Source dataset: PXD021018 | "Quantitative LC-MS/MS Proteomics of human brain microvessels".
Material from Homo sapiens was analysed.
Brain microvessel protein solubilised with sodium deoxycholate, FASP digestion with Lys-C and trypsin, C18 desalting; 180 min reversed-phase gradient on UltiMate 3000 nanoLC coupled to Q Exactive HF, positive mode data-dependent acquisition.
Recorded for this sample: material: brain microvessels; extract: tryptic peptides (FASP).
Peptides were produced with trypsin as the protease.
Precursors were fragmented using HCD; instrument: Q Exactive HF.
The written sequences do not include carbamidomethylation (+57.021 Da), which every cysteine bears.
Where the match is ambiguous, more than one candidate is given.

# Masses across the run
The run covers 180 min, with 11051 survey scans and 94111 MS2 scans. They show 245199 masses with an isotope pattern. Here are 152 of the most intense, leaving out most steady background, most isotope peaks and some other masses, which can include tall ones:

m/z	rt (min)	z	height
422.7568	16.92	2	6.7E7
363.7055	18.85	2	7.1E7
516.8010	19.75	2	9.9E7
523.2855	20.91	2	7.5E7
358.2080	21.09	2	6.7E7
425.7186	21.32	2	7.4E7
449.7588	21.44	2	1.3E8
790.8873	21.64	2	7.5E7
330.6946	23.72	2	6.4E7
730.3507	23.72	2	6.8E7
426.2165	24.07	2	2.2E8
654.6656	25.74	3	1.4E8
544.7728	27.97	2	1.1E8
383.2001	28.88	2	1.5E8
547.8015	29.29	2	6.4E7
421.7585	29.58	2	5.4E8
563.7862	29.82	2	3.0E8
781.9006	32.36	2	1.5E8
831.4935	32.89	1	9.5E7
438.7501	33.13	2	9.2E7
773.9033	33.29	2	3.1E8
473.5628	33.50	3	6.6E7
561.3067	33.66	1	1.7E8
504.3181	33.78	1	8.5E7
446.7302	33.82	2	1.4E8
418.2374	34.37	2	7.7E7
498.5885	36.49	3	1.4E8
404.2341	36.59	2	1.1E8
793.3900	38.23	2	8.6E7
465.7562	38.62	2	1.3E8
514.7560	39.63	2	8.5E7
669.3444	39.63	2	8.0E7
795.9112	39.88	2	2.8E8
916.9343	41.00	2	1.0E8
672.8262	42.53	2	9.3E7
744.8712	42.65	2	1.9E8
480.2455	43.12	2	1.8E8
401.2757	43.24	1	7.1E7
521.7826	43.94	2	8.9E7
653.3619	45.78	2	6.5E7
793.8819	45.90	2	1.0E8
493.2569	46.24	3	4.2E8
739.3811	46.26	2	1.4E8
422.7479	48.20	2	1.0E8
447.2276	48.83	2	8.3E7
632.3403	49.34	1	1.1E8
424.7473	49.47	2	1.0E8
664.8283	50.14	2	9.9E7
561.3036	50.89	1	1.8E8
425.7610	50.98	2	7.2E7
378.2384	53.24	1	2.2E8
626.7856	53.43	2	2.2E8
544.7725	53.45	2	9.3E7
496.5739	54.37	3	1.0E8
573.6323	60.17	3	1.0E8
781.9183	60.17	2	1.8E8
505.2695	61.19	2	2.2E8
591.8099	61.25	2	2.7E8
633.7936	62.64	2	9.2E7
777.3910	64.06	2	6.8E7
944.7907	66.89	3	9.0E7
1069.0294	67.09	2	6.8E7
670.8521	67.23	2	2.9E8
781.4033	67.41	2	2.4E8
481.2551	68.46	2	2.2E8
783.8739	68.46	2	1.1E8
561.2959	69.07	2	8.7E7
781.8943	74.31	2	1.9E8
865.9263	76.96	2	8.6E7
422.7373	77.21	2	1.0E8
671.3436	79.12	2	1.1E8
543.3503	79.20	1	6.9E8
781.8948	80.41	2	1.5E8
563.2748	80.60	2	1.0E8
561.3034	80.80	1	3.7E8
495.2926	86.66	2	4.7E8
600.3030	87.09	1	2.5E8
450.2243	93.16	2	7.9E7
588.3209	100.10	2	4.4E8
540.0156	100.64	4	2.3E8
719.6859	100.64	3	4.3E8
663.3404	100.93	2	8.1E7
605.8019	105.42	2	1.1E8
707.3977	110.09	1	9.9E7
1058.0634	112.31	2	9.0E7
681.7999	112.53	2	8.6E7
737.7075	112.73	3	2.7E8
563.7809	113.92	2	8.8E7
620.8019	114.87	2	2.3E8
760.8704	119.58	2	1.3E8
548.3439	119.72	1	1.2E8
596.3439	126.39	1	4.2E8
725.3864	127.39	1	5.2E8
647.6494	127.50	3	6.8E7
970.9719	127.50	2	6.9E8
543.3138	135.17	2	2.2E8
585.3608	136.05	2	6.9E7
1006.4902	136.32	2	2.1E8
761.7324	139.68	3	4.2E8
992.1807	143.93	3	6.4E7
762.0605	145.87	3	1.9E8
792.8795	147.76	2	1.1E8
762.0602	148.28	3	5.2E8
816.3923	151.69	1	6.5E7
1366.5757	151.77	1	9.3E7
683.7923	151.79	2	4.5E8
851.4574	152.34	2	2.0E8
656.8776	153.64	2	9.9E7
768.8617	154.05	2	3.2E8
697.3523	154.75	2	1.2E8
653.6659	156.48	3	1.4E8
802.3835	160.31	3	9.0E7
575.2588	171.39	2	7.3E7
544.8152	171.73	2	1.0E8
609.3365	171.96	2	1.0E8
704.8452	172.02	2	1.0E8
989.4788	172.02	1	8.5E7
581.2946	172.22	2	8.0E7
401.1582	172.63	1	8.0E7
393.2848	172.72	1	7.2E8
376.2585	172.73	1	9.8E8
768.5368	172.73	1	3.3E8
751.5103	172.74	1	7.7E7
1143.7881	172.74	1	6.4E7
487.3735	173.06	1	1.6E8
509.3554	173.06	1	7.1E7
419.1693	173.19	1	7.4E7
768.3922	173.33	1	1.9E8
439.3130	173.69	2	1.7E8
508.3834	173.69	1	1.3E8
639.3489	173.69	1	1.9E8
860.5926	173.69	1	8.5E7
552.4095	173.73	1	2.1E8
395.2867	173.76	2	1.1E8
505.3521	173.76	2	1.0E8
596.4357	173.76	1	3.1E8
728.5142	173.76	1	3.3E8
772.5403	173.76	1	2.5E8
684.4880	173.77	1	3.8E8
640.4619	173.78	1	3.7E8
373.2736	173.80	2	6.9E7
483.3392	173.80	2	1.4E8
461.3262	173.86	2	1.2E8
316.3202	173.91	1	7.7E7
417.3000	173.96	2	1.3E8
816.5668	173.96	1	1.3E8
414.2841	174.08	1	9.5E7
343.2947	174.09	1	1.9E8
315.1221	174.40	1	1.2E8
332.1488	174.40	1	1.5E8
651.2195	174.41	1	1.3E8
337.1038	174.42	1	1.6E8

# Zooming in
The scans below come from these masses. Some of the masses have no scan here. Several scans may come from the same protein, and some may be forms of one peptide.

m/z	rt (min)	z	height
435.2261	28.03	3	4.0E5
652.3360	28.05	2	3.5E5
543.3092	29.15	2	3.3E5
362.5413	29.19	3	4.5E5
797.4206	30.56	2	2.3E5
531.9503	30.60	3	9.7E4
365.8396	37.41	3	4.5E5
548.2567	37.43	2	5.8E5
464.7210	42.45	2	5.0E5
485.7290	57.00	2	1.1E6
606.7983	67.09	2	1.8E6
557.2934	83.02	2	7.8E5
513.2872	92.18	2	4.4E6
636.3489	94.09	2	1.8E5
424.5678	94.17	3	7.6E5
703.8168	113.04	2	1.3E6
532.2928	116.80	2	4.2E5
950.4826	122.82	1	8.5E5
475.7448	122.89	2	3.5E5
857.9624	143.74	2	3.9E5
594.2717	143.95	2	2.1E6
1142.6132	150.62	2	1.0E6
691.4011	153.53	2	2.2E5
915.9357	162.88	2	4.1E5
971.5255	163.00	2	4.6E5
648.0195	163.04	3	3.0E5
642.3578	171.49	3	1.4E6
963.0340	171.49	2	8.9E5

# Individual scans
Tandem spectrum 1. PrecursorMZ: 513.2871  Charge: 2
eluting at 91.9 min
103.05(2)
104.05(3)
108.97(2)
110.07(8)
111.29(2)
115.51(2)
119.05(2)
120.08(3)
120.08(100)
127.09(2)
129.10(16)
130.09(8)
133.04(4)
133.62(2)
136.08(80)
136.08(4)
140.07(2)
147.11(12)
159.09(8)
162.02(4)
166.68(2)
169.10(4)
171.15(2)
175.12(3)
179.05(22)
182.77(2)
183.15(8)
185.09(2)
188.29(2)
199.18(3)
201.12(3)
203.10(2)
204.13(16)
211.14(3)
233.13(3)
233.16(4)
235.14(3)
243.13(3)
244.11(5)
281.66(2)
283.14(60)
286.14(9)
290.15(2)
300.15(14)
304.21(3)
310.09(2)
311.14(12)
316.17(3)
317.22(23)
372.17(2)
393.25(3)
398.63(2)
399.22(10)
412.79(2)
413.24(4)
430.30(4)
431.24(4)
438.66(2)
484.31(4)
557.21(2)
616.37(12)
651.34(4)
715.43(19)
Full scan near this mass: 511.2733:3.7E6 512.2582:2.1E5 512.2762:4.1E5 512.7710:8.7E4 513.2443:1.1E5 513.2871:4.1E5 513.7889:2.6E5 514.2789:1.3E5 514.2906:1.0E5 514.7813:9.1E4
Interpretation: FYVGEIIGK
How sure: 0.99
Runners-up: nothing close
Peak annotations:
147.11: y1
204.13: y2
317.22: y3
430.30: y4
616.37: y6
715.43: y7
311.14: b2
129.10: y1-H2O
130.09: y1-NH3
431.24: y8-NH3^2+
283.14: a2
243.13: EI internal
286.14: VGE internal
300.15: GEI internal
399.22: VGEI internal
413.24: GEII internal
120.08: imm(F)
136.08: imm(Y)

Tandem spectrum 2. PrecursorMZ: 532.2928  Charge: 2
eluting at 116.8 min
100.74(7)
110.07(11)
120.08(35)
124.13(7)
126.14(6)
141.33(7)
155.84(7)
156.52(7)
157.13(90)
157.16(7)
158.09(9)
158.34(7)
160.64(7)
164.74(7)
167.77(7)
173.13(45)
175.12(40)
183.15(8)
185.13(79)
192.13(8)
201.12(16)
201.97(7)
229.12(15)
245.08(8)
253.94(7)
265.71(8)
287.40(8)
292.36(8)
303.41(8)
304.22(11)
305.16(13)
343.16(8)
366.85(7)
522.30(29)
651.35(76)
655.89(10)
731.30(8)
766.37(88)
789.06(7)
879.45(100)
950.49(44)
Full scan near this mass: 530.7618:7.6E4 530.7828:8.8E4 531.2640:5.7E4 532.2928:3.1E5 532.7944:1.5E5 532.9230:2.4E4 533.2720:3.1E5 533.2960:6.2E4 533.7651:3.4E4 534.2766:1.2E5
Interpretation: LALDESLFR
How sure: 0.99
Runners-up: nothing close
Peak annotations:
175.12: y1
522.30: y4
651.35: y5
766.37: y6
879.45: y7
950.49: y8
185.13: b2
158.09: y1-NH3
305.16: y2-NH3
157.13: a2
173.13: SL-CO internal
201.12: SL internal
229.12: LD internal
245.08: DE internal
120.08: imm(F)

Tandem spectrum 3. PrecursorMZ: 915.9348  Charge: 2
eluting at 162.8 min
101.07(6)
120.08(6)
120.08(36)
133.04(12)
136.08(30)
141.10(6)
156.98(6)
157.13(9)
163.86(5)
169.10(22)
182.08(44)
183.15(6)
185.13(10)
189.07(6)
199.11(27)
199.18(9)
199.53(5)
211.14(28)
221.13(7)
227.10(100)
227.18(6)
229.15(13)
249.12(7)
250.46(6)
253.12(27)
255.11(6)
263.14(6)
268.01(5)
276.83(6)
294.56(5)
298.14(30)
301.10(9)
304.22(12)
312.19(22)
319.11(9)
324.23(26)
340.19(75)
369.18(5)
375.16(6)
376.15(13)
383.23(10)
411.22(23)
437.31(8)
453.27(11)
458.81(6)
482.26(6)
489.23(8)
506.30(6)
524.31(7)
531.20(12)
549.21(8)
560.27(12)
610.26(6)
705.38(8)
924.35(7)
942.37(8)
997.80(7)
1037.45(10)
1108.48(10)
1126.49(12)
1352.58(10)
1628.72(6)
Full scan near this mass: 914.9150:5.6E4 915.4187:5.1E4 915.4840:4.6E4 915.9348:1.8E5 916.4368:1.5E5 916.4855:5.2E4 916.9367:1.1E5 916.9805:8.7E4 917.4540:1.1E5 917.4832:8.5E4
Interpretation: TFCGTPDYIAPEIIAY
How sure: 0.90
Runners-up: nothing close
Peak annotations:
182.08: y1
253.12: y2
705.38: y6
249.12: b2
942.37: b8
1126.49: b10
1352.58: b12
549.21: b5-H2O
924.35: b8-H2O
1037.45: b9-H2O
1108.48: b10-H2O
221.13: a2
298.14: APE internal
301.10: CGT-H2O internal
319.11: CGT internal
340.19: PEI internal
376.15: PDY internal
411.22: IAPE internal
453.27: PEII internal
489.23: PDYI internal
524.31: PEIIA internal
560.27: PDYIA internal
120.08: imm(F)
133.04: imm(C(cam))
136.08: imm(Y)

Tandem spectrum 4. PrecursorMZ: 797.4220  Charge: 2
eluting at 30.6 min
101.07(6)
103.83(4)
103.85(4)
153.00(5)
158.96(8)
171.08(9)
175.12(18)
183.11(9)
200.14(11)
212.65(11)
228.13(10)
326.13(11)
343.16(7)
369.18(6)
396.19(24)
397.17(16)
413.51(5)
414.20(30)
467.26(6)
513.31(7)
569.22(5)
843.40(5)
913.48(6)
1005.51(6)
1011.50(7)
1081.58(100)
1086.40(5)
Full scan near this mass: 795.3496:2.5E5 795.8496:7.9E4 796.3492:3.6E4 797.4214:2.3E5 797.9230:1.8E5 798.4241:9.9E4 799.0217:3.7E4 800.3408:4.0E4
Interpretation: QVDAVPANGQTPIQR
How sure: 0.99
Runners-up: nothing close
Peak annotations:
175.12: y1
513.31: y4
913.48: y8
1081.58: y10
228.13: b2
343.16: b3
414.20: b4
326.13: b3-NH3
396.19: b4-H2O
397.17: b4-NH3
101.07: a1
200.14: a2

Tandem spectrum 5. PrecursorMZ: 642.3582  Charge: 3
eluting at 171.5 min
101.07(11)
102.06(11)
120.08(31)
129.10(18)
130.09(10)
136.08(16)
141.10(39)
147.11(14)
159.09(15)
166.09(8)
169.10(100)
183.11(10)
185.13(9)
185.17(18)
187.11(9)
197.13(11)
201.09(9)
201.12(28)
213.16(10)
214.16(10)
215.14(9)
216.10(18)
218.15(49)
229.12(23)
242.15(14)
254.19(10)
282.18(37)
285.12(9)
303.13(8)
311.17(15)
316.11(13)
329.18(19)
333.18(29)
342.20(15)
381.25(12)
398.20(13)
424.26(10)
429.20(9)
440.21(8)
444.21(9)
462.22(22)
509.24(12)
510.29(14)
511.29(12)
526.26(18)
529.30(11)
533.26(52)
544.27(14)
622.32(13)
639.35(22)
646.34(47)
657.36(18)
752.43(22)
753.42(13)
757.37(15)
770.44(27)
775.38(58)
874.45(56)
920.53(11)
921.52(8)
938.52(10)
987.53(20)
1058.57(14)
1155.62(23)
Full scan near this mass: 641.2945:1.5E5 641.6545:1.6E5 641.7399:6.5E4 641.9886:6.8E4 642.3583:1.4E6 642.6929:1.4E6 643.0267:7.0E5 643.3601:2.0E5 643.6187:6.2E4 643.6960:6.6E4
Interpretation: QLSQSLLPAIVELAEDAK
How sure: 0.99
Runners-up: nothing close
Peak annotations:
147.11: y1
218.15: y2
333.18: y3
462.22: y4
533.26: y5
646.34: y6
775.38: y7
874.45: y8
987.53: y9
1058.57: y10
1155.62: y11
242.15: b2
329.18: b3
544.27: b5
657.36: b6
770.44: b7
938.52: b9
129.10: y1-H2O
130.09: y1-NH3
201.12: y2-NH3
444.21: y4-H2O
757.37: y7-H2O
311.17: b3-H2O
440.21: b4-NH3
526.26: b5-H2O
639.35: b6-H2O
752.43: b7-H2O
920.53: b9-H2O
101.07: a1
214.16: a2
141.10: PA-CO internal
169.10: PA internal
185.13: AI internal
185.17: IV-CO internal
201.09: AE internal
213.16: IV internal
216.10: SQ internal
229.12: VE internal
282.18: LPA internal
285.12: SQS-H2O internal
303.13: SQS internal
316.11: AED internal
342.20: IVE internal
381.25: PAIV internal
429.20: LAED internal
510.29: PAIVE internal
102.06: imm(E)

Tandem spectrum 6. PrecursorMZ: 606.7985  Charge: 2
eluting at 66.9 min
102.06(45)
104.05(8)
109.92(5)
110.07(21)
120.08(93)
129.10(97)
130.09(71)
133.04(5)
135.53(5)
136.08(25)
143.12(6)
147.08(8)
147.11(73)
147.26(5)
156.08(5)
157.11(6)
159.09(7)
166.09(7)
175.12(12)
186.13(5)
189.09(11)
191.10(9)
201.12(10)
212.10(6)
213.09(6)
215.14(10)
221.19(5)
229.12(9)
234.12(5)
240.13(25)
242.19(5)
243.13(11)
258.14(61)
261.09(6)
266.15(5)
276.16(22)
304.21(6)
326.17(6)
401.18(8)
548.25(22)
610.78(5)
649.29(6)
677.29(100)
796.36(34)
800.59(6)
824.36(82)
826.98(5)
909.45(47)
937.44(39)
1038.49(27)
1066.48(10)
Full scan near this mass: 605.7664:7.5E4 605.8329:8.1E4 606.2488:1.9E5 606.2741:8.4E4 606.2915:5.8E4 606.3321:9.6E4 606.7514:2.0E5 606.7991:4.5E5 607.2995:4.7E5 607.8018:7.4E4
Interpretation: RDEFEFLEK
How sure: 0.99
Runners-up: nothing close
Peak annotations:
147.11: y1
276.16: y2
401.18: b3
548.25: b4
677.29: b5
824.36: b6
937.44: b7
1066.48: b8
129.10: y1-H2O
130.09: y1-NH3
258.14: y2-H2O
1038.49: y8-H2O
649.29: a5
796.36: a6
909.45: a7
215.14: LE-CO internal
243.13: LE internal
102.06: imm(E)
120.08: imm(F)

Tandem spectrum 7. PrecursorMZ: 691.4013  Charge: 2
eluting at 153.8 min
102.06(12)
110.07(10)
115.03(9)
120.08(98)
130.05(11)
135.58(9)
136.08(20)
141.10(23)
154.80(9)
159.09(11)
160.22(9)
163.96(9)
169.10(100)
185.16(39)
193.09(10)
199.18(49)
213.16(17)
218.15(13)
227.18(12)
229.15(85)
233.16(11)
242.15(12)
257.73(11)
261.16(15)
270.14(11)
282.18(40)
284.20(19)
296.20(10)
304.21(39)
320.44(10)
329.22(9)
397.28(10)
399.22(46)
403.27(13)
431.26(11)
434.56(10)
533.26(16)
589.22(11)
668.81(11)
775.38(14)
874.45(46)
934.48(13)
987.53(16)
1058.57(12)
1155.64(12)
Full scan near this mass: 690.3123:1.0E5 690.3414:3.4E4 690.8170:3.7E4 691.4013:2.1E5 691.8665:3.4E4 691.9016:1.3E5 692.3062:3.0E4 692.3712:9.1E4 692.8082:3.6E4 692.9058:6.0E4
Compared with scan 5, the neutral mass is about 543.26 Da lighter. The peaks in common include scan 5's y2, y5, y7, y8, y9 and y10. Moved by the same mass: that scan's b7 to 227.18 (b2 here).
Interpretation: LLPAIVELAEDAK
How sure: 0.99
Runners-up: nothing close
Peak annotations:
218.15: y2
533.26: y5
775.38: y7
874.45: y8
987.53: y9
1058.57: y10
227.18: b2
199.18: a2
102.06: imm(E)

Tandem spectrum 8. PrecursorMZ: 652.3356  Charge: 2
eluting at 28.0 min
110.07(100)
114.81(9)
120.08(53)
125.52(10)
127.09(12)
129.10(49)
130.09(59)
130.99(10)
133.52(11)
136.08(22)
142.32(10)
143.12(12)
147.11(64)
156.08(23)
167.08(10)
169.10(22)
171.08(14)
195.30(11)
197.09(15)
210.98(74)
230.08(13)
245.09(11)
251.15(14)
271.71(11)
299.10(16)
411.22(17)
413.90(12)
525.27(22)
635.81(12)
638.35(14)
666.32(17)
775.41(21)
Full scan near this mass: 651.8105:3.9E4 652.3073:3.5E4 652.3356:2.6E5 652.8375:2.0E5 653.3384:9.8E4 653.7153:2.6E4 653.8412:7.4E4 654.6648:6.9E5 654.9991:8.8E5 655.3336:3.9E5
Interpretation: VNDSLHLNYTK
How sure: 0.99
Runners-up: nothing close
Peak annotations:
147.11: y1
411.22: y3
525.27: y4
638.35: y5
775.41: y6
666.32: b6
129.10: y1-H2O
130.09: y1-NH3
197.09: b2-NH3
230.08: ND internal
251.15: LH internal
110.07: imm(H)
136.08: imm(Y)

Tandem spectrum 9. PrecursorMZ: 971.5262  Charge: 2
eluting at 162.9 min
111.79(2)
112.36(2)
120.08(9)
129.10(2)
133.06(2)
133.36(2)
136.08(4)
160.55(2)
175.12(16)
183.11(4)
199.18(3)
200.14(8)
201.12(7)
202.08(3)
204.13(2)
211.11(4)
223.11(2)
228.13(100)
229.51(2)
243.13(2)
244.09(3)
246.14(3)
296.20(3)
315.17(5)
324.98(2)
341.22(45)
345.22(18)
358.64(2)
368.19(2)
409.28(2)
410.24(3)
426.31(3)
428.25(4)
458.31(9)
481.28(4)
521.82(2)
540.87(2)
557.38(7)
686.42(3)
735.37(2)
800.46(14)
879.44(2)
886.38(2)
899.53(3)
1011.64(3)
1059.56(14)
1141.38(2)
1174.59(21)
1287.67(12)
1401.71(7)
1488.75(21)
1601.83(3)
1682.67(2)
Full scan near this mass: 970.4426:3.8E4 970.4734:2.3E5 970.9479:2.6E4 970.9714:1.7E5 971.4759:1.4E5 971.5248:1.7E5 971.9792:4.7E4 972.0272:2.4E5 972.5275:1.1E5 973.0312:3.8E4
Interpretation: LNIISNLDCVNEVIGIR
How sure: 0.99
Runners-up: nothing close
Peak annotations:
175.12: y1
345.22: y3
458.31: y4
557.38: y5
686.42: y6
800.46: y7
899.53: y8
1059.56: y9
1174.59: y10
1287.67: y11
1401.71: y12
1488.75: y13
1601.83: y14
228.13: b2
341.22: b3
211.11: b2-NH3
200.14: a2
183.11: IS-H2O internal
201.12: IS internal
202.08: SN internal
244.09: NE internal
315.17: ISN internal
428.25: NIIS internal

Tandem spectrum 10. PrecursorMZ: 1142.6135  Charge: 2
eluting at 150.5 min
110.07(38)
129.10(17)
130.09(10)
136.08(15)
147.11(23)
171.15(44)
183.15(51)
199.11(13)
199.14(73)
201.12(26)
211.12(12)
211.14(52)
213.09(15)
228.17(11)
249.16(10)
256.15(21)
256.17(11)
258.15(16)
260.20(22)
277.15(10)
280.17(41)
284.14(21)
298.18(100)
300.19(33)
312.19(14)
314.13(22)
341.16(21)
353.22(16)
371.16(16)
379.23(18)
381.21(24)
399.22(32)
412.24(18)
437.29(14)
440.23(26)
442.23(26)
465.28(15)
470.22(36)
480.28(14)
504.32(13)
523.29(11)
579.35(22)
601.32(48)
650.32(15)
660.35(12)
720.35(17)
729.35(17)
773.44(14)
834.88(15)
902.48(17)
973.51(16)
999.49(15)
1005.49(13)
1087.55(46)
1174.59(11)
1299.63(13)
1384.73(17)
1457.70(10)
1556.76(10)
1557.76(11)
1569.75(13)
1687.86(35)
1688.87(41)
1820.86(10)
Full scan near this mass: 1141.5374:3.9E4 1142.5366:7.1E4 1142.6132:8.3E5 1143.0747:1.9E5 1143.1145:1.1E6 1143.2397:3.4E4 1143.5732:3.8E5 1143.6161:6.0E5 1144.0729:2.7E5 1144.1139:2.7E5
Interpretation: VVTPLSPPTNLHLEANPDTGVL
How sure: 0.60
Runners-up: other (confidence 0.40)
Peak annotations:
601.32: y6
1687.86: y16
199.14: b2
300.19: b3
379.23: b4-H2O
579.35: b6-H2O
171.15: a2
258.15: TGV internal
280.17: VTP-H2O internal
298.18: VTP internal
312.19: TPL internal
314.13: PDT internal
371.16: PDTG internal
399.22: TPLS internal
470.22: PDTGV internal
523.29: PPTNL internal
660.35: PPTNLH internal
110.07: imm(H)
1688.87: y16 isotope

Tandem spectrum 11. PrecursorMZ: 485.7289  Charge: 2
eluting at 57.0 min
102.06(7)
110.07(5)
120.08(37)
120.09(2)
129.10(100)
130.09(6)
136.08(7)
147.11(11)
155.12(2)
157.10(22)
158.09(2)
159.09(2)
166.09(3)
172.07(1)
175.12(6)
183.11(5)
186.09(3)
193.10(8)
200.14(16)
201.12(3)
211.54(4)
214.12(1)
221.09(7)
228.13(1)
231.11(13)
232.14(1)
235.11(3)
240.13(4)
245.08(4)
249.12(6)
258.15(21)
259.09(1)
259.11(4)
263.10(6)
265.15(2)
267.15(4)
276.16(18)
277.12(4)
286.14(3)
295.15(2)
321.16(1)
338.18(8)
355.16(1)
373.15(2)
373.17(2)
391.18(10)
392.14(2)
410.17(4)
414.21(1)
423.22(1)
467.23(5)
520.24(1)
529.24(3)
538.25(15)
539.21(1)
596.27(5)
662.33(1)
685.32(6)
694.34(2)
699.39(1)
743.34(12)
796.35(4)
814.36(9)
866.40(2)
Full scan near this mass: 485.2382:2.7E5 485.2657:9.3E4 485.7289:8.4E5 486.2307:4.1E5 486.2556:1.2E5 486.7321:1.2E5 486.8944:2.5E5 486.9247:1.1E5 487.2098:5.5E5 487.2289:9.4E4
Interpretation: GVEFFDEK
How sure: 0.99
Runners-up: nothing close
Peak annotations:
147.11: y1
276.16: y2
391.18: y3
538.25: y4
685.32: y5
814.36: y6
157.10: b2
286.14: b3
130.09: y1-NH3
373.17: y3-H2O
520.24: y4-H2O
796.35: y6-H2O
129.10: a2
258.15: a3
235.11: FD-CO internal
245.08: DE internal
249.12: EF-CO internal
259.11: EF-H2O internal
263.10: FD internal
267.15: FF-CO internal
277.12: EF internal
295.15: FF internal
392.14: FDE internal
410.17: FFD internal
539.21: EFFD internal
102.06: imm(E)
120.08: imm(F)

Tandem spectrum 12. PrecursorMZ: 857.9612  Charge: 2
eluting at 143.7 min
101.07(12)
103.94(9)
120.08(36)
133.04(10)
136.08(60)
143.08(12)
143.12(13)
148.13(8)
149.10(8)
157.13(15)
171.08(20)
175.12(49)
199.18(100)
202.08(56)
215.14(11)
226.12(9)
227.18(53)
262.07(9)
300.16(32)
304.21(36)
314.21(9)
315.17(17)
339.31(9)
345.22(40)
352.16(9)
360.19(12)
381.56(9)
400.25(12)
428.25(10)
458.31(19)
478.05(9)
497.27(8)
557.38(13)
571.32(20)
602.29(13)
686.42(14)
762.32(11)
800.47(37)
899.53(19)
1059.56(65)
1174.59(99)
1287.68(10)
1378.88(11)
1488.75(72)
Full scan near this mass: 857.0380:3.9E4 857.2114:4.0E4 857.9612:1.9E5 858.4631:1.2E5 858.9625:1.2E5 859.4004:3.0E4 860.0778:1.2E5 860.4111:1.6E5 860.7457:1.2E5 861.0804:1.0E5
Relative to scan 9, this peptide measures about 227.13 Da lighter. The peaks in common include scan 9's y5, y6, y7, y8, y9, y10, y11 and y13.
Interpretation: IISNLDCVNEVIGIR
How sure: 0.99
Runners-up: nothing close
Peak annotations:
175.12: y1
345.22: y3
458.31: y4
557.38: y5
686.42: y6
800.47: y7
899.53: y8
1059.56: y9
1174.59: y10
1287.68: y11
1488.75: y13
227.18: b2
314.21: b3
428.25: b4
199.18: a2
400.25: a4
202.08: SN internal
315.17: ISN internal
133.04: imm(C(cam))

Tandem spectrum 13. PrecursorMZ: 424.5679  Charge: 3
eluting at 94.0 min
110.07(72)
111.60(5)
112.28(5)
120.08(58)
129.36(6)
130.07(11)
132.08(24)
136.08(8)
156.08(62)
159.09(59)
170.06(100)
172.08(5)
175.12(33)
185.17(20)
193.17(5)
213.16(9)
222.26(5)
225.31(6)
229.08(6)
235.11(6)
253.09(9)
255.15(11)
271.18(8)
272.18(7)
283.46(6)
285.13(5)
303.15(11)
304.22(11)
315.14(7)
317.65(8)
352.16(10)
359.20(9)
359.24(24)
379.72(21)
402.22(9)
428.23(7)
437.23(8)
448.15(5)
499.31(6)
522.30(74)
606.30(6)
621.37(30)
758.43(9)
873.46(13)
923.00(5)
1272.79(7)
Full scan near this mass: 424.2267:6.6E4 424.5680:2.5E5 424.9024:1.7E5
Interpretation: WLVDHVYAIR
How sure: 0.99
Runners-up: nothing close
Peak annotations:
175.12: y1
359.24: y3
522.30: y4
621.37: y5
758.43: y6
379.72: y6^2+
873.46: y7
437.23: y7^2+
271.18: y2-NH3
428.23: y7-H2O^2+
272.18: a2
185.17: LV-CO internal
213.16: LV internal
235.11: YA internal
253.09: DH internal
352.16: VDH internal
110.07: imm(H)
136.08: imm(Y)
159.09: imm(W)

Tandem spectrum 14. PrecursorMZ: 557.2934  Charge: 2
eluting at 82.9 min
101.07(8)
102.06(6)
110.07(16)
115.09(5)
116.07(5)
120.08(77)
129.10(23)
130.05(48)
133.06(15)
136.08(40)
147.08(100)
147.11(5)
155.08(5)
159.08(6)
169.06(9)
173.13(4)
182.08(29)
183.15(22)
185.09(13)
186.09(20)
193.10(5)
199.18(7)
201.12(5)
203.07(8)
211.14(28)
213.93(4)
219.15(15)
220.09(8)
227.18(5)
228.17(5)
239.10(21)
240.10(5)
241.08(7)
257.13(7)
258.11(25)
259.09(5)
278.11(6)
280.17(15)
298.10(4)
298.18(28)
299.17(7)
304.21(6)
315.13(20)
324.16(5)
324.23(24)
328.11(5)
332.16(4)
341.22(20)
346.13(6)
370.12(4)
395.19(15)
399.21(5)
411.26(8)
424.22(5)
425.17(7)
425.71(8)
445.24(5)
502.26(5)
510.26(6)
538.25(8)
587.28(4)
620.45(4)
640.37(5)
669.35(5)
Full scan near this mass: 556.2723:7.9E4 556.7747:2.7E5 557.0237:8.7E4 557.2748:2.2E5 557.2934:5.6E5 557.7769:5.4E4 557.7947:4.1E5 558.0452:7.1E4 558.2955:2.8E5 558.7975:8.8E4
Interpretation: EESPLLIGQQ
How sure: 0.99
Runners-up: nothing close
Peak annotations:
147.08: y1
332.16: y3
445.24: y4
259.09: b2
346.13: b3
669.35: b6
130.05: y1-NH3
257.13: y2-H2O
258.11: y2-NH3
315.13: y3-NH3
241.08: b2-H2O
328.11: b3-H2O
425.17: b4-H2O
538.25: b5-H2O
102.06: a1
280.17: SPL-H2O internal
298.18: SPL internal
299.17: IGQ internal
324.23: PLL internal
411.26: SPLL internal
101.07: imm(Q)

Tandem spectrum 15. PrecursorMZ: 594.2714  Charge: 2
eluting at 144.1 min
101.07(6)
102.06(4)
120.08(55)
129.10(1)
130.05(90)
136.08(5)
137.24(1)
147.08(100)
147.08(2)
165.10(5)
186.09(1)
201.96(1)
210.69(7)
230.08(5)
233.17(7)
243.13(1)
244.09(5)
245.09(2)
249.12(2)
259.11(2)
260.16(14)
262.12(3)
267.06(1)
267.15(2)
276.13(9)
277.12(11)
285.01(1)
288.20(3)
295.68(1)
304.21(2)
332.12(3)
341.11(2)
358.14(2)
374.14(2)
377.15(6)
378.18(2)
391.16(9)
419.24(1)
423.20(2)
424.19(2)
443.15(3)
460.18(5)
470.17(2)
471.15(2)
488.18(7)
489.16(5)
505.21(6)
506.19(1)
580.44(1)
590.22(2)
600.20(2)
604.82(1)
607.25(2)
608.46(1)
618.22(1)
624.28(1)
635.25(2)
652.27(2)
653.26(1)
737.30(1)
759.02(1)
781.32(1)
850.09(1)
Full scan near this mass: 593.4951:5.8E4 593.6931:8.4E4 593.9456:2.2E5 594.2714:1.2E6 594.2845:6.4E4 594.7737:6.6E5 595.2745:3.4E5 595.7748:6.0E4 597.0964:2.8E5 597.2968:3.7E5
Interpretation: FQDNFEFIQ
How sure: 0.99
Runners-up: nothing close
Peak annotations:
147.08: y1
260.16: y2
276.13: b2
391.16: b3
505.21: b4
652.27: b5
781.32: b6
130.05: y1-NH3
243.13: y2-NH3
259.11: b2-NH3
374.14: b3-NH3
488.18: b4-NH3
635.25: b5-NH3
624.28: a5
230.08: DN internal
244.09: QD internal
249.12: FE-CO internal
262.12: NF internal
277.12: FE internal
358.14: QDN internal
377.15: DNF internal
424.19: FEF internal
506.19: DNFE internal
101.07: imm(Q)
102.06: imm(E)
120.08: imm(F)

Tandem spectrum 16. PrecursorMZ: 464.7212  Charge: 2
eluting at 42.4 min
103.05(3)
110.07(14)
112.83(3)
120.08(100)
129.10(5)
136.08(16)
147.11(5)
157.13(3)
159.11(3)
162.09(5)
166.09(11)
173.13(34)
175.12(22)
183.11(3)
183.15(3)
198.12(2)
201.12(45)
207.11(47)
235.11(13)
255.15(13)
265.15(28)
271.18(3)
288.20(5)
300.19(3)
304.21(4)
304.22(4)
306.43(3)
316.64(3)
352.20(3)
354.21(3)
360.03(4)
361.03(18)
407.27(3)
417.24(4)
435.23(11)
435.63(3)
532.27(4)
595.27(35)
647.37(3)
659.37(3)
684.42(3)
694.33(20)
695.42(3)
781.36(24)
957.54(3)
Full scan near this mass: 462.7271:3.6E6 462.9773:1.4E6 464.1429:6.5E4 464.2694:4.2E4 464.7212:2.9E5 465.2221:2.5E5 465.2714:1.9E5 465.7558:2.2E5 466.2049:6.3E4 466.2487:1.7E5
Interpretation: FSVCYPR
How sure: 0.98
Runners-up: nothing close
Peak annotations:
175.12: y1
435.23: y3
595.27: y4
694.33: y5
781.36: y6
235.11: b2
255.15: y2-NH3
207.11: a2
120.08: imm(F)
136.08: imm(Y)

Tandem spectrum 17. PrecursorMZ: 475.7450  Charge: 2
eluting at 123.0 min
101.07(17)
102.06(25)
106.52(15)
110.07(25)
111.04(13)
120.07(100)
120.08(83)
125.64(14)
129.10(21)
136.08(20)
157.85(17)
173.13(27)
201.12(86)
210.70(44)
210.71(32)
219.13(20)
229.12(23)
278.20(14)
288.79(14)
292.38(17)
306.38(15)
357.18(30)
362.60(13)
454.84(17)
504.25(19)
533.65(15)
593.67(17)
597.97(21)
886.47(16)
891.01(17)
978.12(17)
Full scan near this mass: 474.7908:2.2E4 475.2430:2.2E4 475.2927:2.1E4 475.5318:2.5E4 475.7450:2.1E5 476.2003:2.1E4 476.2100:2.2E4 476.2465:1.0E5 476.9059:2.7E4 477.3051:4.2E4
Interpretation: DLQFVEVT
How sure: 0.99
Runners-up: nothing close
Peak annotations:
120.07: y1
219.13: y2
229.12: b2
357.18: b3
504.25: b4
102.06: y1-H2O
201.12: a2
101.07: imm(Q)
120.08: imm(F)

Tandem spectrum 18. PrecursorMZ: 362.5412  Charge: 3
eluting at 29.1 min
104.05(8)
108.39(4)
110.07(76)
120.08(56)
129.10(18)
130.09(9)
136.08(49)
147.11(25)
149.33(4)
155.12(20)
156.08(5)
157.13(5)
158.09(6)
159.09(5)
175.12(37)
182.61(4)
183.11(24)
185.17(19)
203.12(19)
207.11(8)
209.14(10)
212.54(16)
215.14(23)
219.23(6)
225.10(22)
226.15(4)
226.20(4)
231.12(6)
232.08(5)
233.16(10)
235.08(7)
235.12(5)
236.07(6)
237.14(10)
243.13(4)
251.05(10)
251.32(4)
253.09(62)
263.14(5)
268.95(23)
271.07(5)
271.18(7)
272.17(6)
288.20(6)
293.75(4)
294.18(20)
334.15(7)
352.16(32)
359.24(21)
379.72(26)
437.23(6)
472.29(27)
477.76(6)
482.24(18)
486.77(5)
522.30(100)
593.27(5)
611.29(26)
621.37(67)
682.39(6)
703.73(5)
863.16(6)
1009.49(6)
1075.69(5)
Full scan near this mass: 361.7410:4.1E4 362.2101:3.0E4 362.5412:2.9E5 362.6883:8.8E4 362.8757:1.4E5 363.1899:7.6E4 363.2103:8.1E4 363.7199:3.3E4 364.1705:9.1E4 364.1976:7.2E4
Compared with scan 13, the neutral mass is about 186.08 Da lighter. Recurring here: scan 13's y1, y3, y4, y5, y6^2+ and y7^2+.
Interpretation: LVDHVYAIR
How sure: 0.99
Runners-up: nothing close
Peak annotations:
175.12: y1
288.20: y2
359.24: y3
522.30: y4
621.37: y5
379.72: y6^2+
437.23: y7^2+
486.77: y8^2+
158.09: y1-NH3
271.18: y2-NH3
477.76: y8-H2O^2+
185.17: a2
209.14: HV-CO internal
225.10: DH-CO internal
237.14: HV internal
253.09: DH internal
352.16: VDH internal
110.07: imm(H)
136.08: imm(Y)

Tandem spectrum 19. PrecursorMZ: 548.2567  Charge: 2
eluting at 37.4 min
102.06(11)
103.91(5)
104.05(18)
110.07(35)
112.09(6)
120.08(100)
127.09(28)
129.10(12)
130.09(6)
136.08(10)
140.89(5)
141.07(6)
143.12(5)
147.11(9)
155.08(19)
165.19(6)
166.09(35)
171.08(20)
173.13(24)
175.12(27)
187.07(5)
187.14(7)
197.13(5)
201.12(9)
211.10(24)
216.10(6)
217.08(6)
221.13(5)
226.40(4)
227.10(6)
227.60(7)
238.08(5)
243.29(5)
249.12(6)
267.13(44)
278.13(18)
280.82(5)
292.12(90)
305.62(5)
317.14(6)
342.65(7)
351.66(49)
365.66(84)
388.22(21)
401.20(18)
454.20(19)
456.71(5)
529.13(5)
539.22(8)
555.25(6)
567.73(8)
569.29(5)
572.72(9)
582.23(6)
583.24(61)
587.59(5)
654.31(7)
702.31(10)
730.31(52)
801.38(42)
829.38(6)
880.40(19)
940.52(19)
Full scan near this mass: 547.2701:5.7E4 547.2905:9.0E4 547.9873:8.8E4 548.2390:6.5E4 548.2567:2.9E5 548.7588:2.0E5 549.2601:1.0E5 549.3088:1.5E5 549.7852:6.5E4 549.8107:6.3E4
Interpretation: RCHEFVTF
How sure: 0.99
Runners-up: nothing close
Peak annotations:
166.09: y1
267.13: y2
317.14: b2
454.20: b3
583.24: b4
292.12: b4^2+
730.31: b5
365.66: b5^2+
829.38: b6
249.12: y2-H2O
456.71: b7-H2O^2+
555.25: a4
702.31: a5
801.38: a6
173.13: VT-CO internal
201.12: VT internal
102.06: imm(E)
110.07: imm(H)
112.09: imm(R-NH3)
120.08: imm(F)

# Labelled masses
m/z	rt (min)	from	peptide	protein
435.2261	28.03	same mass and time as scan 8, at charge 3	VNDSLHLNYTK	MAPRE3
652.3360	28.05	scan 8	VNDSLHLNYTK	MAPRE3
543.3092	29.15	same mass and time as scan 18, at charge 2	LVDHVYAIR	PPP2R1A (or a close relative)
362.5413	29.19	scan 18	LVDHVYAIR	PPP2R1A (or a close relative)
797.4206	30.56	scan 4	QVDAVPANGQTPIQR	FN1
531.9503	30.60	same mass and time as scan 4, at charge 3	QVDAVPANGQTPIQR	FN1
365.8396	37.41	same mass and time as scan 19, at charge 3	RCHEFVTF	PRKCA (or a close relative)
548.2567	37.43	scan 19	RCHEFVTF	PRKCA (or a close relative)
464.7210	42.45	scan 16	FSVCYPR	PPP2R1A (or a close relative)
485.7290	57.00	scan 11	GVEFFDEK	PPP2R1A (or a close relative)
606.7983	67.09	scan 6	RDEFEFLEK	TRIM25
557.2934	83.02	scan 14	EESPLLIGQQ	FN1
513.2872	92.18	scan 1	FYVGEIIGK	ATP5MG
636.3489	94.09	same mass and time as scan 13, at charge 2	WLVDHVYAIR	PPP2R1A (or a close relative)
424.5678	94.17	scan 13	WLVDHVYAIR	PPP2R1A (or a close relative)
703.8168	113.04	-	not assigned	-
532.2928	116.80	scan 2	LALDESLFR	PABPN1 (or a close relative)
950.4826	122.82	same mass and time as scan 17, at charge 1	DLQFVEVT	FN1
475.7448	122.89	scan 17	DLQFVEVT	FN1
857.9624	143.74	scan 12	IISNLDCVNEVIGIR	PPP2R1A (or a close relative)
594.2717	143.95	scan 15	FQDNFEFIQ	MAPRE3
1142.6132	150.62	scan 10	VVTPLSPPTNLHLEANPDTGVL (uncertain)	FN1, if the peptide is right
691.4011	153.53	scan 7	LLPAIVELAEDAK	PPP2R1A (or a close relative)
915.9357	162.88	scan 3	TFCGTPDYIAPEIIAY	PRKCA (or a close relative)
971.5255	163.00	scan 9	LNIISNLDCVNEVIGIR	PPP2R1A (or a close relative)
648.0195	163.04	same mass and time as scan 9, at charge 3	LNIISNLDCVNEVIGIR	PPP2R1A (or a close relative)
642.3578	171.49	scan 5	QLSQSLLPAIVELAEDAK	PPP2R1A (or a close relative)
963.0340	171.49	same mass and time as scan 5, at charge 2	QLSQSLLPAIVELAEDAK	PPP2R1A (or a close relative)

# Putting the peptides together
- Scans 3 and 19: 2 peptides of Protein kinase C alpha type (PRKCA, P17252). These scans cover residues 77-84 and 497-512 of its 672 residues. Each could also come from a close relative.
- Scans 4, 14 and 17: 3 peptides of Fibronectin (FN1, P02751). These scans cover residues 912-919, 1526-1535 and 1936-1950 of its 2477 residues. Scan 10 may belong here too.
- Scans 5, 7, 9, 11, 12, 13, 16 and 18: 8 peptides of Serine/threonine-protein phosphatase 2A 65 kDa regulatory subunit A alpha isoform (PPP2R1A, P30153). These scans cover residues 151-157, 382-416, 435-442 and 450-459 of its 589 residues. Each could also come from a close relative.
- Scans 8 and 15: 2 peptides of Microtubule-associated protein RP/EB family member 3 (MAPRE3, Q9UPY8). These scans cover residues 24-34 and 101-109 of its 281 residues.